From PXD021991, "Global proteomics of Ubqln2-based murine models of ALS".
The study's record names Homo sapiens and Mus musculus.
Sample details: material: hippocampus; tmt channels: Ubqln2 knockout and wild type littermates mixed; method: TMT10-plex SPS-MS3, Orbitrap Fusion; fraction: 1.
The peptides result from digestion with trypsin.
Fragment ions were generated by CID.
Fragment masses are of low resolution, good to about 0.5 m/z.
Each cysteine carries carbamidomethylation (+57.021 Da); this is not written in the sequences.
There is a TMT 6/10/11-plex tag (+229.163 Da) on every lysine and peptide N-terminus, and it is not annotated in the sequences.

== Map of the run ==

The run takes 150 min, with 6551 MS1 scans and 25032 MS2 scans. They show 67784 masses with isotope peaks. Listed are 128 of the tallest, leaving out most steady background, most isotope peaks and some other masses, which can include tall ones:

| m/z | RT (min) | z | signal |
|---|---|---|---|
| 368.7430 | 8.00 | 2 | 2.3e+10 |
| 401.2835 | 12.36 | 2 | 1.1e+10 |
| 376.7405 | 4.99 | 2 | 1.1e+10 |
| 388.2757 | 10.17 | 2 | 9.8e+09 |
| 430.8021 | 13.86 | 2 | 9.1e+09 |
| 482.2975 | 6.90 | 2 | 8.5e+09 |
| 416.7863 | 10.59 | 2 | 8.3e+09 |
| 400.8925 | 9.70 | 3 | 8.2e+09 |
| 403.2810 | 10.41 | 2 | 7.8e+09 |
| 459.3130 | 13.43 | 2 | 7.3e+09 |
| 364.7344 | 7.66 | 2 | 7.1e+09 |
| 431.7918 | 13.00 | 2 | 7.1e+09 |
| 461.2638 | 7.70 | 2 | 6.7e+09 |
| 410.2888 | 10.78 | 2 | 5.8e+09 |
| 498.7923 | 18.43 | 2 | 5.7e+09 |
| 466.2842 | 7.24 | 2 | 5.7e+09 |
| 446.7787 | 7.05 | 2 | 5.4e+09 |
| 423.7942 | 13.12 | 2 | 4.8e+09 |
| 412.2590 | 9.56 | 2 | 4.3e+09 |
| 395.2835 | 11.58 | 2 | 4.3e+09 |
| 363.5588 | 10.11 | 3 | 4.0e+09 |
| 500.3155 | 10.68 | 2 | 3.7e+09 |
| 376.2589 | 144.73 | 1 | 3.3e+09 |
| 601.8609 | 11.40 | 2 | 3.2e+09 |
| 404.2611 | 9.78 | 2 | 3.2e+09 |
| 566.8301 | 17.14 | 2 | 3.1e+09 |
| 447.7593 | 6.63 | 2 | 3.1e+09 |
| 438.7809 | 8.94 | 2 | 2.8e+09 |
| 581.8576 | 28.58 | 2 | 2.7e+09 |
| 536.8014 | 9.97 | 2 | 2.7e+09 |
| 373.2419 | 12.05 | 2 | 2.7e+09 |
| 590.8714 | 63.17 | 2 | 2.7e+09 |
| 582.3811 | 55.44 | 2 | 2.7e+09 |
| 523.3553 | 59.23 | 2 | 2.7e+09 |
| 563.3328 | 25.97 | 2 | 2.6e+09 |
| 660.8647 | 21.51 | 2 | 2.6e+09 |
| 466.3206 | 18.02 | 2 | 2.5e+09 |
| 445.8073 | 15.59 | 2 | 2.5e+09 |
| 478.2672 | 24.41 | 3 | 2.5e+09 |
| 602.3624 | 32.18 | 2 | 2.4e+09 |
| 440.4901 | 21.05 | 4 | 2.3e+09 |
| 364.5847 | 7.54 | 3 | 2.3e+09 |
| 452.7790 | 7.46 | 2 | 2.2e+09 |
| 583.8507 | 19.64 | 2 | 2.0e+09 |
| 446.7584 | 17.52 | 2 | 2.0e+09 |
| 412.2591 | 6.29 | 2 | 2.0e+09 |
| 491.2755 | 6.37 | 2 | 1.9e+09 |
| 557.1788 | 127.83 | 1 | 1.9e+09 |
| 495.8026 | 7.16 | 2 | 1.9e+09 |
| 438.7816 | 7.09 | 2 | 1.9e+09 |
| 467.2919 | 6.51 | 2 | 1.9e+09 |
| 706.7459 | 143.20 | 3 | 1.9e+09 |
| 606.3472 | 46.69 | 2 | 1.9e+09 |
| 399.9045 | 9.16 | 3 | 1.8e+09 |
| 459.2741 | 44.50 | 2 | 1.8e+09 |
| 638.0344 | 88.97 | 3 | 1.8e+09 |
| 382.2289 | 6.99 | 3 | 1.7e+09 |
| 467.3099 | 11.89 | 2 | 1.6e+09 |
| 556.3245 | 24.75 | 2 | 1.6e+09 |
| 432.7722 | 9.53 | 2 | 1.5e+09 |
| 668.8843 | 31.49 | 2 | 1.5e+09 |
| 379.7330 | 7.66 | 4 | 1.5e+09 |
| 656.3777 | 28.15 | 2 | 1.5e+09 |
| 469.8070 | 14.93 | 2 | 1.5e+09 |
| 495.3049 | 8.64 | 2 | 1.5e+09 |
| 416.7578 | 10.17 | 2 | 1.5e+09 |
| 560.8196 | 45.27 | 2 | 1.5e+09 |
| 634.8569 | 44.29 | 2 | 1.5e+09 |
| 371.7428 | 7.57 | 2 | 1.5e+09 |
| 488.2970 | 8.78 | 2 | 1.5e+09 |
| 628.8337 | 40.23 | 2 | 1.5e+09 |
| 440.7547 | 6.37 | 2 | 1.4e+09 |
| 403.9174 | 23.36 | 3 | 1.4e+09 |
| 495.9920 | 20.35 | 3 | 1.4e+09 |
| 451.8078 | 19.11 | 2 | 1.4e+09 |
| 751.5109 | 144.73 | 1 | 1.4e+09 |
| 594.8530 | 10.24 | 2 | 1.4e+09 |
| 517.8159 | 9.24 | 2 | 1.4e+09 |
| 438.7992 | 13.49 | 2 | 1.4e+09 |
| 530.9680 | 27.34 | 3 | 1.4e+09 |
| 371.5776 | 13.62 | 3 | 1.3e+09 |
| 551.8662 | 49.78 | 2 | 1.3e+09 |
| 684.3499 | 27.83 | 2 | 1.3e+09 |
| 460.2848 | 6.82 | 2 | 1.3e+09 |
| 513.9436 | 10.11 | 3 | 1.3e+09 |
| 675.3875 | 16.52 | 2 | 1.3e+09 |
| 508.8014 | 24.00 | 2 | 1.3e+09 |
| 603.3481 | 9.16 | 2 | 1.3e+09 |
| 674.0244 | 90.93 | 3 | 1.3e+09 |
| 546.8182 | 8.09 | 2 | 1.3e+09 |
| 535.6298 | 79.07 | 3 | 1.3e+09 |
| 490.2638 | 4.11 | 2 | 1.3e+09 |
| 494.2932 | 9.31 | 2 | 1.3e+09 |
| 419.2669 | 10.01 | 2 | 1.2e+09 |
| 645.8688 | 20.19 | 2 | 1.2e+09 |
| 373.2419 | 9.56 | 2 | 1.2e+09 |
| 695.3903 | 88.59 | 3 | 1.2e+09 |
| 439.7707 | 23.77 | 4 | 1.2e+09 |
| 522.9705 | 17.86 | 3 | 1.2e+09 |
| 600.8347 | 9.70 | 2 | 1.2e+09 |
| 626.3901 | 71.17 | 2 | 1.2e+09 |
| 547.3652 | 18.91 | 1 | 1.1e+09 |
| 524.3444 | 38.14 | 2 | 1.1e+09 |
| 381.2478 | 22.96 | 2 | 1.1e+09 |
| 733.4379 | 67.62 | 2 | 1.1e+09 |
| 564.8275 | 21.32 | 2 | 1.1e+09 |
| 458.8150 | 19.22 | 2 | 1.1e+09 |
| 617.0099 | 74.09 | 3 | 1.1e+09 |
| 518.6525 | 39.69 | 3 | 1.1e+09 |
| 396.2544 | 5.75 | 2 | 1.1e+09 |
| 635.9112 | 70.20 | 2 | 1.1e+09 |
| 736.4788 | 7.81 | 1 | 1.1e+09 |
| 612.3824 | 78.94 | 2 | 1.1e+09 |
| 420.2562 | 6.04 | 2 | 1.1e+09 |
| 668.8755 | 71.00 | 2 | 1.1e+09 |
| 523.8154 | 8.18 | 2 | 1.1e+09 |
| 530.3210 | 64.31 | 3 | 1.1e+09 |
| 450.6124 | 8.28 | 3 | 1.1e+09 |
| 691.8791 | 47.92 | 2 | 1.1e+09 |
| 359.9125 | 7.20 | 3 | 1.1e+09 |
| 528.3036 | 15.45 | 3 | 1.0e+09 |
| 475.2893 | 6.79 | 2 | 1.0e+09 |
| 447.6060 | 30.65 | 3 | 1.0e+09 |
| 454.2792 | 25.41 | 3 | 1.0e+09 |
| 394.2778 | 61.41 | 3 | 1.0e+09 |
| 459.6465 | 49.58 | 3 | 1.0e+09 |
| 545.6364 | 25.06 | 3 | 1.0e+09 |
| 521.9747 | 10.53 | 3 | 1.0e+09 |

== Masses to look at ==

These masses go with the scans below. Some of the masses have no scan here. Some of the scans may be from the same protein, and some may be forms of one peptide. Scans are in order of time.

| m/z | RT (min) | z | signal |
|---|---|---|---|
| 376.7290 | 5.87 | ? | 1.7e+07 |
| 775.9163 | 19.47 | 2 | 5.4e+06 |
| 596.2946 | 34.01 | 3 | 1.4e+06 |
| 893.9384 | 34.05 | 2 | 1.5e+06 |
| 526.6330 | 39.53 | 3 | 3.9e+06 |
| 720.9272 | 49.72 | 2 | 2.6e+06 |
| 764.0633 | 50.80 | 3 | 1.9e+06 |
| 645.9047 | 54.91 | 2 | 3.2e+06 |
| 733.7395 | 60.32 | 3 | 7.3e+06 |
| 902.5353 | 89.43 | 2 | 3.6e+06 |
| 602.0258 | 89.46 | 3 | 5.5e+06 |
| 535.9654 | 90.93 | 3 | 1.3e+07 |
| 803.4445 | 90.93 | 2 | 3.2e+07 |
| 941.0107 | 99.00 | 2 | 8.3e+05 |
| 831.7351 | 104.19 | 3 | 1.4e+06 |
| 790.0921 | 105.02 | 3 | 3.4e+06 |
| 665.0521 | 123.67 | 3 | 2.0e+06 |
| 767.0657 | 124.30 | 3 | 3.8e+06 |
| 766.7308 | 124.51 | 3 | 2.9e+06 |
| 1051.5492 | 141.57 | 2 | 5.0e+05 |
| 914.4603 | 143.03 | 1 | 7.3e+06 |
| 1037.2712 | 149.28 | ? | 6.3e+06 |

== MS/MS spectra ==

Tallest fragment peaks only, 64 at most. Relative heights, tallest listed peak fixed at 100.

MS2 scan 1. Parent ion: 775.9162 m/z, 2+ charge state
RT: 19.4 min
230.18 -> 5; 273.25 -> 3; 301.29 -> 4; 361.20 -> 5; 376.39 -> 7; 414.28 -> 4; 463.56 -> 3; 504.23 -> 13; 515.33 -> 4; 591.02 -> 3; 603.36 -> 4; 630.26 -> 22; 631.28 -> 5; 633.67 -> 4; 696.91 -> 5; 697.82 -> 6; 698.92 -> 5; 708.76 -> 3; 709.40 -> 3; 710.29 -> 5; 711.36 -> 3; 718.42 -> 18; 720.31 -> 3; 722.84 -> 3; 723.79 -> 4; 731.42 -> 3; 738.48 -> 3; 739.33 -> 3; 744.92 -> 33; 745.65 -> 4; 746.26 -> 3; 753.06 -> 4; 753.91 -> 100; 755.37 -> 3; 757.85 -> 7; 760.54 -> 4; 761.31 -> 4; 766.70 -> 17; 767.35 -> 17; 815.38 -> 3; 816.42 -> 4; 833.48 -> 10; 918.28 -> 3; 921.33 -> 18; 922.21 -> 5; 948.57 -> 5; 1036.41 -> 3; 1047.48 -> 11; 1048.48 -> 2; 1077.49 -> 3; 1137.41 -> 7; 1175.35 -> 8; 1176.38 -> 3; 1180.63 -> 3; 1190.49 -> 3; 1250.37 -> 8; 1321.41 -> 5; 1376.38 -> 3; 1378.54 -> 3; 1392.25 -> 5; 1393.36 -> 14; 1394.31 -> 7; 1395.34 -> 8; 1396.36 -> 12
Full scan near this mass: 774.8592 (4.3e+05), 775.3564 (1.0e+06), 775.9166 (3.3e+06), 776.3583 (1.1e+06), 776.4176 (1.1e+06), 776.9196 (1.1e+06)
Matched peaks: 376.39: y1 +K, 833.48: y5, 948.57: y6 +D, 1077.49: y7 +E, 361.20: b1 +M, 603.36: b3 +IE, 718.42: b4 +D, 816.42: y5-17, 766.70: prec-18^2
Ranked matches: {"MIEDQNQSK": 0.98}

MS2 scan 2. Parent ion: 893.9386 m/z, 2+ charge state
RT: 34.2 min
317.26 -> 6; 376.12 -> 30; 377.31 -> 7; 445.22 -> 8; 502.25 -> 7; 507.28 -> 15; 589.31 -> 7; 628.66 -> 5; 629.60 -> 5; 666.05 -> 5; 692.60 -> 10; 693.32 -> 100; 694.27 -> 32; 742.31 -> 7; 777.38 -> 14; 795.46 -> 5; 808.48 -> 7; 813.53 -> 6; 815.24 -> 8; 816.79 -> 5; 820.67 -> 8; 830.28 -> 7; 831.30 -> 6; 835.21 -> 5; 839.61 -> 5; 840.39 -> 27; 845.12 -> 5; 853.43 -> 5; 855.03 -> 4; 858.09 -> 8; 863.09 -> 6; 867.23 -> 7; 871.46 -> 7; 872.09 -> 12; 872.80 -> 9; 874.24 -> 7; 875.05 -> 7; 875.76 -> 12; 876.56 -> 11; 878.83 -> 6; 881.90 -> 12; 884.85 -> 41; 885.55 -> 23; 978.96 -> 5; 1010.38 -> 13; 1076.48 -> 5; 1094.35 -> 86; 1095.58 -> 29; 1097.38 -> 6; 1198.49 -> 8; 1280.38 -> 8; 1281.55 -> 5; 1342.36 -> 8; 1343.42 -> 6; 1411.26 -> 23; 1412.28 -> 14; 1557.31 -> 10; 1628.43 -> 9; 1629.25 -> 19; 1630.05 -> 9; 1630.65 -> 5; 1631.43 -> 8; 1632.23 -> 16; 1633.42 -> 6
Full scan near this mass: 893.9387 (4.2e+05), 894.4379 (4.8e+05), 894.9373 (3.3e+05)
Matched peaks: 376.12: y1 +K, 507.28: y2 +M, 693.32: y3 +W, 808.48: y4 +D, 1010.38: y6 +N(+0.98)S, 1097.38: y7 +S, 1198.49: y8 +T, 1342.36: y10 +GS, 317.26: b1 +S, 445.22: b2 +Q, 502.25: b3 +G, 589.31: b4 +S, 777.38: b6 +TS, 1094.35: b9 +N(+0.98)SD, 1280.38: b10 +W, 1411.26: b11 +M, 874.24: b7-18, 1076.48: b9-18, 884.85: prec-18^2, 377.31: y1 iso1, 694.27: y3 iso1, 1281.55: b10 iso1, 1343.42: y10 iso1, 1412.28: b11 iso1
Ranked matches: {"SQGSTSN(+0.98)SDWMK": 0.95}

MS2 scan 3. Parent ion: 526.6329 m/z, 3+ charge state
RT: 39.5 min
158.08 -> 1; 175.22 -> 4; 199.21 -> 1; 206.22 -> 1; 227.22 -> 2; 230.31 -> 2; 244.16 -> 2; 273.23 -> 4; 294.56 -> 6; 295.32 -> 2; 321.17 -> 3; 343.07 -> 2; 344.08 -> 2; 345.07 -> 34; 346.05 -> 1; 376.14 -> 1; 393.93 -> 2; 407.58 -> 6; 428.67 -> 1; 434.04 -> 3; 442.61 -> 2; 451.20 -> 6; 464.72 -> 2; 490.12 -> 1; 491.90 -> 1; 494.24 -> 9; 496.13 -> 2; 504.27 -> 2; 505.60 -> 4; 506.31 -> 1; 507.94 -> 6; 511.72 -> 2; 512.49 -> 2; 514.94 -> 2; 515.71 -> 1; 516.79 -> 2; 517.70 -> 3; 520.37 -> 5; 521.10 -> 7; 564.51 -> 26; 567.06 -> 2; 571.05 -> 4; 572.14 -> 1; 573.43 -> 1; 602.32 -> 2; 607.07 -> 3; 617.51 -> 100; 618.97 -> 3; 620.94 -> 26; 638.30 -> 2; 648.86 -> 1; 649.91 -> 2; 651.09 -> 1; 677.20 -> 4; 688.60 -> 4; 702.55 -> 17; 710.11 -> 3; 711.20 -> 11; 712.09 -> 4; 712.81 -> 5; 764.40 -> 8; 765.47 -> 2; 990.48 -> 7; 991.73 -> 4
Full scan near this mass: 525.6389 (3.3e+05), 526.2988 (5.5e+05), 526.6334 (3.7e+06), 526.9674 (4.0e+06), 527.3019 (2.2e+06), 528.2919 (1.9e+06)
Matched peaks: 175.22: y1 +R, 764.40: y6, 990.48: y8 +PE, 617.51: y10^2 +SR, 345.07: b1 +D, 294.56: b3^2 +SR, 407.58: b5^2 +PE, 507.94: b7^2 +SI, 620.94: b9^2 +II, 702.55: b10^2 +Y, 321.17: y2-17, 564.51: b8^2 or y4, 765.47: y6 iso1
Ranked matches: {"DSRPESIIIYR": 0.99}

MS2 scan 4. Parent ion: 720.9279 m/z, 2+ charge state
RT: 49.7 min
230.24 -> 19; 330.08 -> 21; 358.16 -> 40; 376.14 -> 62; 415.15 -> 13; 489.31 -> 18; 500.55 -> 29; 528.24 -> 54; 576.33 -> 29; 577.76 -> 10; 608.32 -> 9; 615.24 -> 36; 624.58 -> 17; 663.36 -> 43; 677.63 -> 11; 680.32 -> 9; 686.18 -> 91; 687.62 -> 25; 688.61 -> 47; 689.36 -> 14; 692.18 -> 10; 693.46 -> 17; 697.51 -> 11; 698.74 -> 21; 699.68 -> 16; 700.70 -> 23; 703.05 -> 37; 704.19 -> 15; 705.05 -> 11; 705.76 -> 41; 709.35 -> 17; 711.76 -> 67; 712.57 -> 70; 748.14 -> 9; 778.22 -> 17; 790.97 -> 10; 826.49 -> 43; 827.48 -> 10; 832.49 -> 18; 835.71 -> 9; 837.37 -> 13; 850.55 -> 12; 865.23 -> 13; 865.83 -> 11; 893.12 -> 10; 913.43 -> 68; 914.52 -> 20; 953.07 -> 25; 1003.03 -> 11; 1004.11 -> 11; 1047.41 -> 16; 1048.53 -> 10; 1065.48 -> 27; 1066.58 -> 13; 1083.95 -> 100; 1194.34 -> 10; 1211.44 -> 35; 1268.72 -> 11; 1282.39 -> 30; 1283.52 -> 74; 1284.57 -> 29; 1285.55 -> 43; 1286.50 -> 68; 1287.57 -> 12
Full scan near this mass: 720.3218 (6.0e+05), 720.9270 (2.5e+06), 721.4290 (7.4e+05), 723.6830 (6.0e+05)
Matched peaks: 376.14: y1 +K, 489.31: y2 +L, 576.33: y3 +S, 663.36: y4 +S, 826.49: y5 +Y, 913.43: y6 +S, 358.16: b1 +Q, 415.15: b2 +G, 528.24: b3 +L, 615.24: b4 +S, 778.22: b5 +Y, 1065.48: b8 +SSL, 1047.41: b8-18, 330.08: a1, 837.37: a6, 711.76: prec-18^2, 827.48: y5 iso1, 914.52: y6 iso1, 1048.53: b8-18 iso1, 1066.58: b8 iso1
Ranked matches: {"QGLSYSSLK": 0.99}

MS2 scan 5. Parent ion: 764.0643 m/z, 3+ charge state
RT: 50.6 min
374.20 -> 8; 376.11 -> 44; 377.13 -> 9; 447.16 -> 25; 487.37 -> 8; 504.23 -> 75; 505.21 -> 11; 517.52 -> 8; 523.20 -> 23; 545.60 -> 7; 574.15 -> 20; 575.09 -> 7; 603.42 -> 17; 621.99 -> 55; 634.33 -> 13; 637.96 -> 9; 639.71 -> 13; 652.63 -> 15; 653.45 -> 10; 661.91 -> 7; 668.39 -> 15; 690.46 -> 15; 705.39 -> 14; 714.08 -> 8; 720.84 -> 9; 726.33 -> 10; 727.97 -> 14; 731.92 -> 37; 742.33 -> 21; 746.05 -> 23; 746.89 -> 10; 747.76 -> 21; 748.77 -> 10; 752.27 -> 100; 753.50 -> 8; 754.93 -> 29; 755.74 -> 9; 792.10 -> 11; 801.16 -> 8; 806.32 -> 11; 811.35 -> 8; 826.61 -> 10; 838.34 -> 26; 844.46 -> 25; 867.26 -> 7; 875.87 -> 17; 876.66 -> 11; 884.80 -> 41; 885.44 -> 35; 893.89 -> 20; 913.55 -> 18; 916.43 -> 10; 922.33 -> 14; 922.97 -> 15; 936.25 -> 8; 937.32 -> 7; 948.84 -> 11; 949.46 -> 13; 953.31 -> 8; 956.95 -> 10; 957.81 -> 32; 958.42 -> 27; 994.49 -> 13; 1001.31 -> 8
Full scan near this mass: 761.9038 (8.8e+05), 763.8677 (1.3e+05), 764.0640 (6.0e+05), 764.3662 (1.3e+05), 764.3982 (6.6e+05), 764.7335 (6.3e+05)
Matched peaks: 376.11: y1 +K, 447.16: y2 +A, 504.23: y3 +G, 603.42: y4 +V, 690.46: y5 +S, 994.49: y8 +GSC, 634.33: b4, 705.39: b5 +A, 806.32: b6 +T, 720.84: b14^2, 801.16: b15^2 +C, 844.46: b16^2 +S, 893.89: b17^2 +V, 487.37: y3-17, 661.91: y12-18^2, 545.60: b10-18^2, 884.80: b17-18^2, 957.81: b19^2 or y19^2, 505.21: y3 iso1
Ranked matches: {"FTGVATGSTGSTGSCSVGAK": 0.99}

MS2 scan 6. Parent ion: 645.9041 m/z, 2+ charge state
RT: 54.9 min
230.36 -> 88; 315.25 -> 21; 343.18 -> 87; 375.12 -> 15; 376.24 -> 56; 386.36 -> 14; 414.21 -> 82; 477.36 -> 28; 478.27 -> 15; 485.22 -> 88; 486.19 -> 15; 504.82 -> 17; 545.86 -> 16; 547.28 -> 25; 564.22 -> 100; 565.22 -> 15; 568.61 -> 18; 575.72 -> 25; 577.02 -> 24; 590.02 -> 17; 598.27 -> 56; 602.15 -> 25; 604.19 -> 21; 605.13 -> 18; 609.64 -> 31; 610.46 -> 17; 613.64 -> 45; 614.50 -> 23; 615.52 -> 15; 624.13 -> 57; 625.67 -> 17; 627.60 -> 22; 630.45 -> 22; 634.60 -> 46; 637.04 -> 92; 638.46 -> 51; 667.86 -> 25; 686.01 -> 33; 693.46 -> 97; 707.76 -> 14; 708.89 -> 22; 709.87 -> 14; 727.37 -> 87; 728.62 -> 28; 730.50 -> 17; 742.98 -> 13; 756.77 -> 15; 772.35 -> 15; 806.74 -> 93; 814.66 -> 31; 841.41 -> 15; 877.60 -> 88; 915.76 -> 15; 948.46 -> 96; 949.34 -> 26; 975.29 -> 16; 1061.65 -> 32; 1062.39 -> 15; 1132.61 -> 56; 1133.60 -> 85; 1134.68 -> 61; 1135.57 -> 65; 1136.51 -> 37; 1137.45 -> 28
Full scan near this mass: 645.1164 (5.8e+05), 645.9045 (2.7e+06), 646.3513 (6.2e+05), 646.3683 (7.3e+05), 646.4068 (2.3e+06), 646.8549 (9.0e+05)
Matched peaks: 376.24: y1 +K, 477.36: y2 +T, 564.22: y3 +S, 693.46: y4 +E, 877.60: y6 +AL, 948.46: y7 +A, 343.18: b1 +L, 414.21: b2 +A, 485.22: b3 +A, 598.27: b4 +L, 727.37: b5 +E, 547.28: y3-17, 315.25: a1, 386.36: a2, 637.04: prec-18^2, 486.19: b3 iso1, 565.22: y3 iso1, 949.34: y7 iso1
Ranked matches: {"LAALESTK": 0.99}

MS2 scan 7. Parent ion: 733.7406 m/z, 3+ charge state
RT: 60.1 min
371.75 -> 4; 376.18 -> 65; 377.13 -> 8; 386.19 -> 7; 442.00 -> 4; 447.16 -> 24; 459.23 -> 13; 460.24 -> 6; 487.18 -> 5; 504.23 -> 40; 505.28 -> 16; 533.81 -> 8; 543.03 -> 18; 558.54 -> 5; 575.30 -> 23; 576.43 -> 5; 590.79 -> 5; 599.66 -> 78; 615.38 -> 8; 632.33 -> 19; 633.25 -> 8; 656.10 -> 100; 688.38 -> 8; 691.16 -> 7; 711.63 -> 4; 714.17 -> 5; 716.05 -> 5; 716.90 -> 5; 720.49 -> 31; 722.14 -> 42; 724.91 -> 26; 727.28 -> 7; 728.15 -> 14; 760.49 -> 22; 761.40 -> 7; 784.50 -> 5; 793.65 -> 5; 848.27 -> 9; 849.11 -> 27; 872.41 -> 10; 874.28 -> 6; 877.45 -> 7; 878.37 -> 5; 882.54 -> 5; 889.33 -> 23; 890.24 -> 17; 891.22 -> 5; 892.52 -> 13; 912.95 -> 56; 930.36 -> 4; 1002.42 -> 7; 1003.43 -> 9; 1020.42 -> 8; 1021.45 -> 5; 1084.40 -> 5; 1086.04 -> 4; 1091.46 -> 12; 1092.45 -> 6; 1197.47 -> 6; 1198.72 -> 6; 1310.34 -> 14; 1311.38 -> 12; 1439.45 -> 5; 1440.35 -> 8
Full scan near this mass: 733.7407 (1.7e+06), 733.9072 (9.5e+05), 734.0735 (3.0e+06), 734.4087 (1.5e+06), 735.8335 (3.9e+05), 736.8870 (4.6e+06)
Matched peaks: 376.18: y1 +K, 504.23: y2 +Q, 632.33: y3 +Q, 760.49: y4 +Q, 889.33: y5 +E, 1002.42: y6 +I, 459.23: b3 +AAS, 882.54: b8, 1084.40: b10 +SD, 543.03: b10^2, 1197.47: b11 +L, 599.66: b11^2, 656.10: b12^2 +I, 720.49: b13^2 +E, 784.50: b14^2 +Q, 848.27: b15^2 +Q, 912.95: b16^2 +Q, 487.18: y2-17, 615.38: y3-17, 872.41: y5-17, 533.81: b10-18^2, 377.13: y1 iso1, 460.24: b3 iso1, 505.28: y2 iso1, 633.25: y3 iso1, 761.40: y4 iso1
Ranked matches: {"AASPPASASDLIEQQQK": 0.99}

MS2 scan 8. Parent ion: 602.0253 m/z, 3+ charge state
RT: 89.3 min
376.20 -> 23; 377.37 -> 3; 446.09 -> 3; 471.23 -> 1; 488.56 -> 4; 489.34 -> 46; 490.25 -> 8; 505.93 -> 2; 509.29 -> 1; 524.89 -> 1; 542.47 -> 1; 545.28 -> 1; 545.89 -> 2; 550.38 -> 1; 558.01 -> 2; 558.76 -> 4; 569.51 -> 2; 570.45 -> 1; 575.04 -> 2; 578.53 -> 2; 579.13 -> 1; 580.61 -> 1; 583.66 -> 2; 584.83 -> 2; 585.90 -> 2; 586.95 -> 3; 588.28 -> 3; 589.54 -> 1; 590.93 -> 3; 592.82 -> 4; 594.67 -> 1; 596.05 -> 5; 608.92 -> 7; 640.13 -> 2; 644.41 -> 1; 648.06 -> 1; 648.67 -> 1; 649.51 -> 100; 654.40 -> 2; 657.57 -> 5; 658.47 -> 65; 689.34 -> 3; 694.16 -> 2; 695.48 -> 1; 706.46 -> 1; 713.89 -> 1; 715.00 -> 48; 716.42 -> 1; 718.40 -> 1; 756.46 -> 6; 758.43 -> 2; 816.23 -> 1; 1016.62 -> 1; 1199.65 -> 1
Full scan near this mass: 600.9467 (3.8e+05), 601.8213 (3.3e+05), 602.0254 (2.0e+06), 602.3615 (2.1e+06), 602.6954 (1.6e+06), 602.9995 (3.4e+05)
Matched peaks: 376.20: y1 +K, 489.34: y2 +L, 588.28: y3 +V, 689.34: y4 +T, 756.46: b6, 608.92: b10^2, 658.47: b11^2 +V, 715.00: b12^2 +L, 649.51: b11-18^2, 596.05: prec-18^3, 377.37: y1 iso1, 490.25: y2 iso1
Ranked matches: {"VGPDGTPYVTVLK": 0.99}

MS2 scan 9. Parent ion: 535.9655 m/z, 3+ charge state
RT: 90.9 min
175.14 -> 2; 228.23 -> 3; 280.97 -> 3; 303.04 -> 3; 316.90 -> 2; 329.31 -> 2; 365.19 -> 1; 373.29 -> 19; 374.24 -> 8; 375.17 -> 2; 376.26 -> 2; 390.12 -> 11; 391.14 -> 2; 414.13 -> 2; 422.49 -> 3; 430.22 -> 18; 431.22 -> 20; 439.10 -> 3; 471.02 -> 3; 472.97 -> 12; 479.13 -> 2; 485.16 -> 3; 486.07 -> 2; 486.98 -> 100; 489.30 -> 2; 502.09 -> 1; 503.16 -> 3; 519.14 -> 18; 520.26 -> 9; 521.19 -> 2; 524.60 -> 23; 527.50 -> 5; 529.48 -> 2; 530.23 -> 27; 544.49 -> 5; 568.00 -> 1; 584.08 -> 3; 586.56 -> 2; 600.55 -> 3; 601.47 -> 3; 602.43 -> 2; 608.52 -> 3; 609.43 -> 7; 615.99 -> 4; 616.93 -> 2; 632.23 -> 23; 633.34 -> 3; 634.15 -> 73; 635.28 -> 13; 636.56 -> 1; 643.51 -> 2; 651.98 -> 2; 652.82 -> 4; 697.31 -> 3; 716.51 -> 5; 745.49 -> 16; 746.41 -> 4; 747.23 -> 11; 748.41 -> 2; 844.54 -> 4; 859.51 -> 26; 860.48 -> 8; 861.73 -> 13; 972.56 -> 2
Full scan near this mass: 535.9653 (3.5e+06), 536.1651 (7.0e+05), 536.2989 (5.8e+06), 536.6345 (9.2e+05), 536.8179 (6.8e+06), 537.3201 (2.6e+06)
Matched peaks: 303.04: y2 +QR, 390.12: y3 +S, 519.14: y4 +E, 634.15: y5 +D, 747.23: y6 +I, 431.22: y7^2 +N, 329.31: b1 +V, 485.16: b3 +VG, 632.23: b4 +F, 745.49: b5 +L, 859.51: b6 +N, 430.22: b6^2, 972.56: b7 +I, 486.98: b7^2, 716.51: b11^2, 373.29: b5^2 or y3-17, 530.23: prec-18^3, 391.14: y3 iso1, 633.34: b4 iso1, 635.28: y5 iso1, 746.41: b5 iso1, 748.41: y6 iso1, 860.48: b6 iso1
Ranked matches: {"VVGFLNIDESQR": 0.99}

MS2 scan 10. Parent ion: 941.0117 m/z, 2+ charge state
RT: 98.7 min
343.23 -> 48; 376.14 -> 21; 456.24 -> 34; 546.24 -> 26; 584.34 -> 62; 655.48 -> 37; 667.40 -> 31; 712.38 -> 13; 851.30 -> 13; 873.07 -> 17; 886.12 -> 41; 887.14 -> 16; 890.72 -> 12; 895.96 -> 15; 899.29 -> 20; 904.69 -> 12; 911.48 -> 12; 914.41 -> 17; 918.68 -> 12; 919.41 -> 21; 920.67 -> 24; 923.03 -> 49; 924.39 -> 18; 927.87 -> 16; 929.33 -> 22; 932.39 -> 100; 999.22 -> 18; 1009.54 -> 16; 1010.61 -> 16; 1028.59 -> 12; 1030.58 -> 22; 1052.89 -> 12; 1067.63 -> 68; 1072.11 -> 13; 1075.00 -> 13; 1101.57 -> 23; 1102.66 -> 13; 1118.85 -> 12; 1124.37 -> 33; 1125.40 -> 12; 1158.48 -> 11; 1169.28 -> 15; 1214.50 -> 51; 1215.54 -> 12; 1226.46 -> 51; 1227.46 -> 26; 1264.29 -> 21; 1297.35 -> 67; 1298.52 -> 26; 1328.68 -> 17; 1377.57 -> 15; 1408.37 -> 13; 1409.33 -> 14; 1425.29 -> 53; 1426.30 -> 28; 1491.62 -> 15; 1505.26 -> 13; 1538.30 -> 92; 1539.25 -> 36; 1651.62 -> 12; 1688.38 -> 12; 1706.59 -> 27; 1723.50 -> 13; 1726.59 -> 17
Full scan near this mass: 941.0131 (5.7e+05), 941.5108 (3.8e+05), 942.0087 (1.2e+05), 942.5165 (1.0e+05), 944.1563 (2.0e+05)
Matched peaks: 667.40: y5, 851.30: y7 +AI, 1009.54: y9 +SA, 1169.28: y10 +C, 1226.46: y11 +G, 1297.35: y12 +A, 1425.29: y13 +Q, 343.23: b1 +I, 456.24: b2 +I, 584.34: b3 +Q, 655.48: b4 +A, 712.38: b5 +G, 1030.58: b8 +CSA, 1101.57: b9 +A, 1214.50: b10 +I, 1377.57: b11 +Y, 932.39: prec-18^2, 1102.66: b9 iso1, 1215.54: b10 iso1, 1227.46: y11 iso1, 1298.52: y12 iso1, 1426.30: y13 iso1
Ranked matches: {"IIQAGCSAAIYLSER": 0.99}

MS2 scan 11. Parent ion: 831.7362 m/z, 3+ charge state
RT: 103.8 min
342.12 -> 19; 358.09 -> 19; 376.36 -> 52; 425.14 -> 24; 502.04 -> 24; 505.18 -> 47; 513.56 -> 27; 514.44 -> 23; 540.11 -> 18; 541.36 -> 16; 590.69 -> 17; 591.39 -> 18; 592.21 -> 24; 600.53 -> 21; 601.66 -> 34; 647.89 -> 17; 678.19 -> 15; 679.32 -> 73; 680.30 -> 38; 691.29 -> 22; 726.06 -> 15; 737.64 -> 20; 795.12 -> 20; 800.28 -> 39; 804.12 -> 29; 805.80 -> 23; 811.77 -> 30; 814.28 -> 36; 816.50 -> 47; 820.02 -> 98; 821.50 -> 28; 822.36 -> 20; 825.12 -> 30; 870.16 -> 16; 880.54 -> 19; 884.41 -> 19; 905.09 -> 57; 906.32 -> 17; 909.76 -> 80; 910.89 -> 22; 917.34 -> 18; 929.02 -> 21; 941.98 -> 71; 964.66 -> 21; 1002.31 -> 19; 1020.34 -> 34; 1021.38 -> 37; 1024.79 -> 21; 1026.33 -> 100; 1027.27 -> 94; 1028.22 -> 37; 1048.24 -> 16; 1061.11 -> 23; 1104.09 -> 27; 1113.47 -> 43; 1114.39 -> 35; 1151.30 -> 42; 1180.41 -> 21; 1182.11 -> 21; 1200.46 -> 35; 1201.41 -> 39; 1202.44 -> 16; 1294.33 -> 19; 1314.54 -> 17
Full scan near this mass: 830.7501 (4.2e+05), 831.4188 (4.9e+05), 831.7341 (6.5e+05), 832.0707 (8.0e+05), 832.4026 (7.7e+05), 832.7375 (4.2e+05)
Matched peaks: 425.14: y3 +HIR, 540.11: y4 +D, 800.28: y6 +FL, 1026.33: y8 +PE, 1113.47: y9 +S, 1200.46: y10 +S, 600.53: y10^2, 737.64: y12^2 +CL, 795.12: y13^2 +D, 358.09: b1 +Q, 505.18: b2 +F, 592.21: b3 +S, 679.32: b4 +S, 1020.34: b7 +PED, 1180.41: b8 +C, 1002.31: b7-18, 680.30: b4 iso1, 1114.39: y9 iso1
Ranked matches: {"QFSSPEDCLSSPEFLDHIR": 0.99}

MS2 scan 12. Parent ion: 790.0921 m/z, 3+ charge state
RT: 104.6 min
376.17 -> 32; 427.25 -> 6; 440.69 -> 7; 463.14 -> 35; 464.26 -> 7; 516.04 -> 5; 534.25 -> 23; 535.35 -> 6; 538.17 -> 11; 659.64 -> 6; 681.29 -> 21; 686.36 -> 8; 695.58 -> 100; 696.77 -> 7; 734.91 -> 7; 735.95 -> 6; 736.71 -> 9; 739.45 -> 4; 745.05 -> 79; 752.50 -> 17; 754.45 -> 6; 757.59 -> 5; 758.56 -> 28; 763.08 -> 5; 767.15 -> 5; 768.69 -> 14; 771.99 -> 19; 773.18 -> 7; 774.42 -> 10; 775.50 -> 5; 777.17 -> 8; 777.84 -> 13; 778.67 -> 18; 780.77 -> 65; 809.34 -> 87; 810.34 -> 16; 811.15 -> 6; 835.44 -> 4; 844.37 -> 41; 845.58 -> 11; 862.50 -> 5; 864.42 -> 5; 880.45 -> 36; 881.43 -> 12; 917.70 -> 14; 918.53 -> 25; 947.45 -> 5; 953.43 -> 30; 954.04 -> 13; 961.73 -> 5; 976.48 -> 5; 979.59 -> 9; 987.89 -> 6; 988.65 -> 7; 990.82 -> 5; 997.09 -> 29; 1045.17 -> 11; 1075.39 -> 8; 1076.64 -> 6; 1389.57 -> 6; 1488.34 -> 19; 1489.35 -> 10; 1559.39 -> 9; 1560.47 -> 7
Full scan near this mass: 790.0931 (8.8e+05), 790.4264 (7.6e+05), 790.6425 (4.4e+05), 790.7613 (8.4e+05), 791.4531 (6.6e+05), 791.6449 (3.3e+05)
Matched peaks: 376.17: y1 +K, 463.14: y2 +S, 534.25: y3 +A, 681.29: y4 +M(+15.99), 752.50: y5 +A, 809.34: y6 +G, 880.45: y7 +A, 440.69: y7^2, 979.59: y8 +V, 976.48: b7, 1075.39: b8 +V, 538.17: b8^2, 1389.57: b11 +DQA, 695.58: b11^2, 745.05: b12^2 +V, 780.77: b13^2 +A, 917.70: b16^2 +GAM(+15.99), 953.43: b17^2 +A, 997.09: b18^2 +S, 835.44: b15-18^2, 987.89: b18-18^2, 686.36: b4-18 or b11-18^2, 844.37: b15^2 or b6-18, 464.26: y2 iso1, 535.35: y3 iso1, 810.34: y6 iso1, 881.43: y7 iso1
Ranked matches: {"IVFDSANVDQAVAGAM(+15.99)ASK": 0.99}

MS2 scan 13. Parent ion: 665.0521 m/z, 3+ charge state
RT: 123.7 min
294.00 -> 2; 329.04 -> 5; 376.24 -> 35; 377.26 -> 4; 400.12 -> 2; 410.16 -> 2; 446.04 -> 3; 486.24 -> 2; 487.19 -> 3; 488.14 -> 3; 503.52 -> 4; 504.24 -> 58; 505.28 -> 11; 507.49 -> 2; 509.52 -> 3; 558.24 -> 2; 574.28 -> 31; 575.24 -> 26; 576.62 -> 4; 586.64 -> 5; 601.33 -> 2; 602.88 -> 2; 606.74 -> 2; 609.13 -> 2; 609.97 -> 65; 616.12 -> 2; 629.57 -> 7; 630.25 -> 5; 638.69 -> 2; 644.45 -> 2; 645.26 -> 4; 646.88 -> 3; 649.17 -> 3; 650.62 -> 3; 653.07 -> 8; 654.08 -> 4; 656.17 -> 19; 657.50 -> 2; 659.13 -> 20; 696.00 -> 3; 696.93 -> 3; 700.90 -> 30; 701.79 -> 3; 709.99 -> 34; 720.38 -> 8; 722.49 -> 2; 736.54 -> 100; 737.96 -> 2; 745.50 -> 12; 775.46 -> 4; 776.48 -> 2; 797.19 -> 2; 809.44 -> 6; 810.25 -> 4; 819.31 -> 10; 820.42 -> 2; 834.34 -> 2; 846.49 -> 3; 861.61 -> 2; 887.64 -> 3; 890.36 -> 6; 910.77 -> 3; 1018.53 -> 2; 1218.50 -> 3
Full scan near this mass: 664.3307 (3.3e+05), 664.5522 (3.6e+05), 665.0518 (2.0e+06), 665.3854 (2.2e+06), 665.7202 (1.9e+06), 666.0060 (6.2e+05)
Matched peaks: 376.24: y1 +K, 504.24: y2 +Q, 775.46: y5 +LSA, 846.49: y6 +A, 720.38: b4, 819.31: b5 +V, 890.36: b6 +A, 1018.53: b7 +Q, 574.28: b8^2 +E, 1218.50: b9 +A, 609.97: b9^2, 709.99: b11^2 +LS, 745.50: b12^2 +A, 809.44: b13^2 +Q, 487.19: y2-17, 558.24: y3-17, 645.26: y4-17, 700.90: b11-18^2, 736.54: b12-18^2, 659.13: prec-18^3, 377.26: y1 iso1, 505.28: y2 iso1, 776.48: y5 iso1, 820.42: b5 iso1
Ranked matches: {"DYLVVAQEALSAQK": 0.99}

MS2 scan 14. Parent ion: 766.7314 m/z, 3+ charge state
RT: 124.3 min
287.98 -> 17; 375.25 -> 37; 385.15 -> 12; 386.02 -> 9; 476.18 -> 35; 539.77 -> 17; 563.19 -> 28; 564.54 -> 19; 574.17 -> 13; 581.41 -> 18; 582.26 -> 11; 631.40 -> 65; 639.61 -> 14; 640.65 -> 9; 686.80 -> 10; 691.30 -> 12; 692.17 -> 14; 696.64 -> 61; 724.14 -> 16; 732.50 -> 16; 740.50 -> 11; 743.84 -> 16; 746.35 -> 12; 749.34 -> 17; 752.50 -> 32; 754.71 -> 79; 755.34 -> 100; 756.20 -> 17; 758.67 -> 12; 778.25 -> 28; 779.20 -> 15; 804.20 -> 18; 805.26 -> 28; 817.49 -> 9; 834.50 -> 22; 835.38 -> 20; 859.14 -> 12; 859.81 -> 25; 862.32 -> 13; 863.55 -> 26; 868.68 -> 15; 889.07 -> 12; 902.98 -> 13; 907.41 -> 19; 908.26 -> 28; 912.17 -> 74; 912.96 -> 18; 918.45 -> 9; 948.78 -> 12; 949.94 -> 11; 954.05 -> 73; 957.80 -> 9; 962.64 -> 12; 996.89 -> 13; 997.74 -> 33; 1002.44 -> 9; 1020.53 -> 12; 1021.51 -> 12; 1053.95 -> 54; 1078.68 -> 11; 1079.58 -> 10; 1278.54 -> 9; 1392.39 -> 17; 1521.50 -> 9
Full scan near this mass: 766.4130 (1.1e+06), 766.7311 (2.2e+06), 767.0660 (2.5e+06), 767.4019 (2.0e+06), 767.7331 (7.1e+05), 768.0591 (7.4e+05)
Matched peaks: 287.98: y2 +LR, 375.25: y3 +S, 476.18: y4 +T, 563.19: y5 +S, 691.30: y6 +Q, 778.25: y7 +S, 907.41: y8 +E, 1020.53: y9 +L, 574.17: b4, 805.26: b7 +SGS, 918.45: b8 +L, 1278.54: b11 +CSL, 639.61: b11^2, 696.64: b12^2 +L, 804.20: b14^2 +ES, 868.68: b15^2 +Q, 912.17: b16^2 +S, 962.64: b17^2 +T, 1002.44: y9-18, 902.98: b16-18^2, 996.89: b18-18^2, 779.20: y7 iso1
Ranked matches: {"GSSLSGSLCSLLESQSTSLR": 0.99}

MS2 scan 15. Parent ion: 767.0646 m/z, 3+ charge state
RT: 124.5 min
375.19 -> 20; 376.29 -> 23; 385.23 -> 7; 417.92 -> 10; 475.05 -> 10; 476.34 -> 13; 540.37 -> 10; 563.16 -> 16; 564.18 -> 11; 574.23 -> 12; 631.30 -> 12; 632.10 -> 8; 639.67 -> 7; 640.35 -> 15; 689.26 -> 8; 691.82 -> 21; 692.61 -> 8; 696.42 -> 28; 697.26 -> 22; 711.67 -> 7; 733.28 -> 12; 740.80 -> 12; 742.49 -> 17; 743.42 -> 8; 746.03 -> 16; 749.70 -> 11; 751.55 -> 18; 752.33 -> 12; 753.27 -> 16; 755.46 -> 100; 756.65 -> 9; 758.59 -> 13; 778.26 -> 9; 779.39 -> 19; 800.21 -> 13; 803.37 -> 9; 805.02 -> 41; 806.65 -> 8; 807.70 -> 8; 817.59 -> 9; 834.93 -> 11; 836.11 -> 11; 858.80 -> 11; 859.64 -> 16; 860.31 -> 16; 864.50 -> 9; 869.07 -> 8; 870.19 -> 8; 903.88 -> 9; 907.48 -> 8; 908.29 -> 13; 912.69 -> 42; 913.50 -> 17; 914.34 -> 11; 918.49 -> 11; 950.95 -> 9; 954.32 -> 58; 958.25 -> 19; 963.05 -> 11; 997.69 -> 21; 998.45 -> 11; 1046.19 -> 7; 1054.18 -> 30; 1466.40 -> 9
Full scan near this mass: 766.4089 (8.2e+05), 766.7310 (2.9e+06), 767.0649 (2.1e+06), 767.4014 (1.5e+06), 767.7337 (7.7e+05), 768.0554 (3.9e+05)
Matched peaks: 375.19: y3 +SLR, 476.34: y4 +T, 563.16: y5 +S, 778.26: y7 +SQ, 907.48: y8 +E, 574.23: b4, 918.49: b8, 639.67: b11^2 +CSL, 696.42: b12^2 +L, 859.64: b15-18^2
Ranked matches: {"GSSLSGSLCSLLESQSTSLR at M+1": 0.45, "GSSLSGSLCSLLESQ(+0.98)STSLR": 0.45}
The 1 Da shift has two readings: isotope or deamidation.

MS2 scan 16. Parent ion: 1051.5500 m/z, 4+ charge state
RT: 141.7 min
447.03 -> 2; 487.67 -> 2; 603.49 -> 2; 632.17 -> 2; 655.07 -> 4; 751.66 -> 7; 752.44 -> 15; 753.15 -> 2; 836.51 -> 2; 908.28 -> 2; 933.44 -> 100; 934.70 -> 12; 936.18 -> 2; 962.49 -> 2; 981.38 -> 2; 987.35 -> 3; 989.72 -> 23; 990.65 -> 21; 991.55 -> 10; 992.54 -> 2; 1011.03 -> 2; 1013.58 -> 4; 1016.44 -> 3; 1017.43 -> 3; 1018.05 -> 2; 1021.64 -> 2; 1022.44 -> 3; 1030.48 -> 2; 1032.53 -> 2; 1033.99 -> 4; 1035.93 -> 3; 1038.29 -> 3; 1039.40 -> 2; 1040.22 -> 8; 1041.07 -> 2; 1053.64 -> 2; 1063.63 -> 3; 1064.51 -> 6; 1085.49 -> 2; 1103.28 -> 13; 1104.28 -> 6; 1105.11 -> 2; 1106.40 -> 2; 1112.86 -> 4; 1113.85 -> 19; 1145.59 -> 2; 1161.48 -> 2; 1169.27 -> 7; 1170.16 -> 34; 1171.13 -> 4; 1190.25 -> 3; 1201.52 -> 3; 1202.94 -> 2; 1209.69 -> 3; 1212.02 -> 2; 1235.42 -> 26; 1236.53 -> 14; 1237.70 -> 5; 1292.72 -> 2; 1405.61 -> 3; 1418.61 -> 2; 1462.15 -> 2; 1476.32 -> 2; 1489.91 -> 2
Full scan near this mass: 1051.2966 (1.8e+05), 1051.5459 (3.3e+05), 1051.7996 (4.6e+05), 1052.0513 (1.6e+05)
Matched peaks: 655.07: y12^2, 1405.61: y13 +P, 933.44: y18^2, 989.72: y19^2 +I, 1021.64: b7, 1235.42: b9 +TL, 1236.53: b9 iso1
Ranked matches: {"SNALYQDTLPEEDTDGFVIPPPAPPPPPGSAQAGVAK at M+1": 0.80, "SN(+0.98)ALYQDTLPEEDTDGFVIPPPAPPPPPGSAQAGVAK": 0.05}
The 1 Da shift has two readings: isotope or deamidation.

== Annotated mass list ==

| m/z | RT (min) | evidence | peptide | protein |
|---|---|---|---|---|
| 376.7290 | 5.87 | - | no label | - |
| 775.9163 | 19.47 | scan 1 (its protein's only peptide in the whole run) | MIEDQNQSK | Trip11 (rests on one peptide) |
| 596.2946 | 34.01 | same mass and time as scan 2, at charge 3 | SQGSTSN(+0.98)SDWMK | Map1b |
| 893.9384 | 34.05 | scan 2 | SQGSTSN(+0.98)SDWMK | Map1b |
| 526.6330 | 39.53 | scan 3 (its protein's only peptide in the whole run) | DSRPESIIIYR | Tmem169 (rests on one peptide) |
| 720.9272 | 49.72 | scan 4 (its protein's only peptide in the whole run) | QGLSYSSLK | Il1rap (rests on one peptide) |
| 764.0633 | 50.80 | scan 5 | FTGVATGSTGSTGSCSVGAK | Tlk1 |
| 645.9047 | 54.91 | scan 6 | LAALESTK | Tlk1 |
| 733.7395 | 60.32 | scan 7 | AASPPASASDLIEQQQK | Strip1 |
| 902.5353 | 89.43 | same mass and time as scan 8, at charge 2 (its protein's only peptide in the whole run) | VGPDGTPYVTVLK | Fgfr3 (rests on one peptide) |
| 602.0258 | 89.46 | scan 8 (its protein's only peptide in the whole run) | VGPDGTPYVTVLK | Fgfr3 (rests on one peptide) |
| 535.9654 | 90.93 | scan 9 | VVGFLNIDESQR | Arhgap1 |
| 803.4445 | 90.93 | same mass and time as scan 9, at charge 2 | VVGFLNIDESQR | Arhgap1 |
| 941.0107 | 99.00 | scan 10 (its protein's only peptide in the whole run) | IIQAGCSAAIYLSER | Coq7 (rests on one peptide) |
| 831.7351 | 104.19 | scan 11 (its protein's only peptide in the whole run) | QFSSPEDCLSSPEFLDHIR | Ngb (rests on one peptide) |
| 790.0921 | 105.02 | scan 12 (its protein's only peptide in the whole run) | IVFDSANVDQAVAGAM(+15.99)ASK | Aldh5a1 (rests on one peptide) |
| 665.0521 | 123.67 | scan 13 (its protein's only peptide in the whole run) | DYLVVAQEALSAQK | Wwc1 (rests on one peptide) |
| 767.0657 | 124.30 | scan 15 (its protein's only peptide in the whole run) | GSSLSGSLCSLLESQSTSLR at M+1 (uncertain) | Lurap1l (rests on one peptide) |
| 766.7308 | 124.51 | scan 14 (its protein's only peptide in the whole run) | GSSLSGSLCSLLESQSTSLR | Lurap1l (rests on one peptide) |
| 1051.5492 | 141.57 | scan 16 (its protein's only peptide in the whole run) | SNALYQDTLPEEDTDGFVIPPPAPPPPPGSAQAGVAK at M+1 (uncertain) | Shank2 (rests on one peptide) |
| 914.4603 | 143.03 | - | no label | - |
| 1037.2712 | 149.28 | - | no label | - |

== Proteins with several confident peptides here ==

- Scans 5 and 6: 2 peptides of Serine/threonine-protein kinase tousled-like 1 (Tlk1, Q8C0V0). These scans cover residues 67-86 and 221-228 of its 766 residues.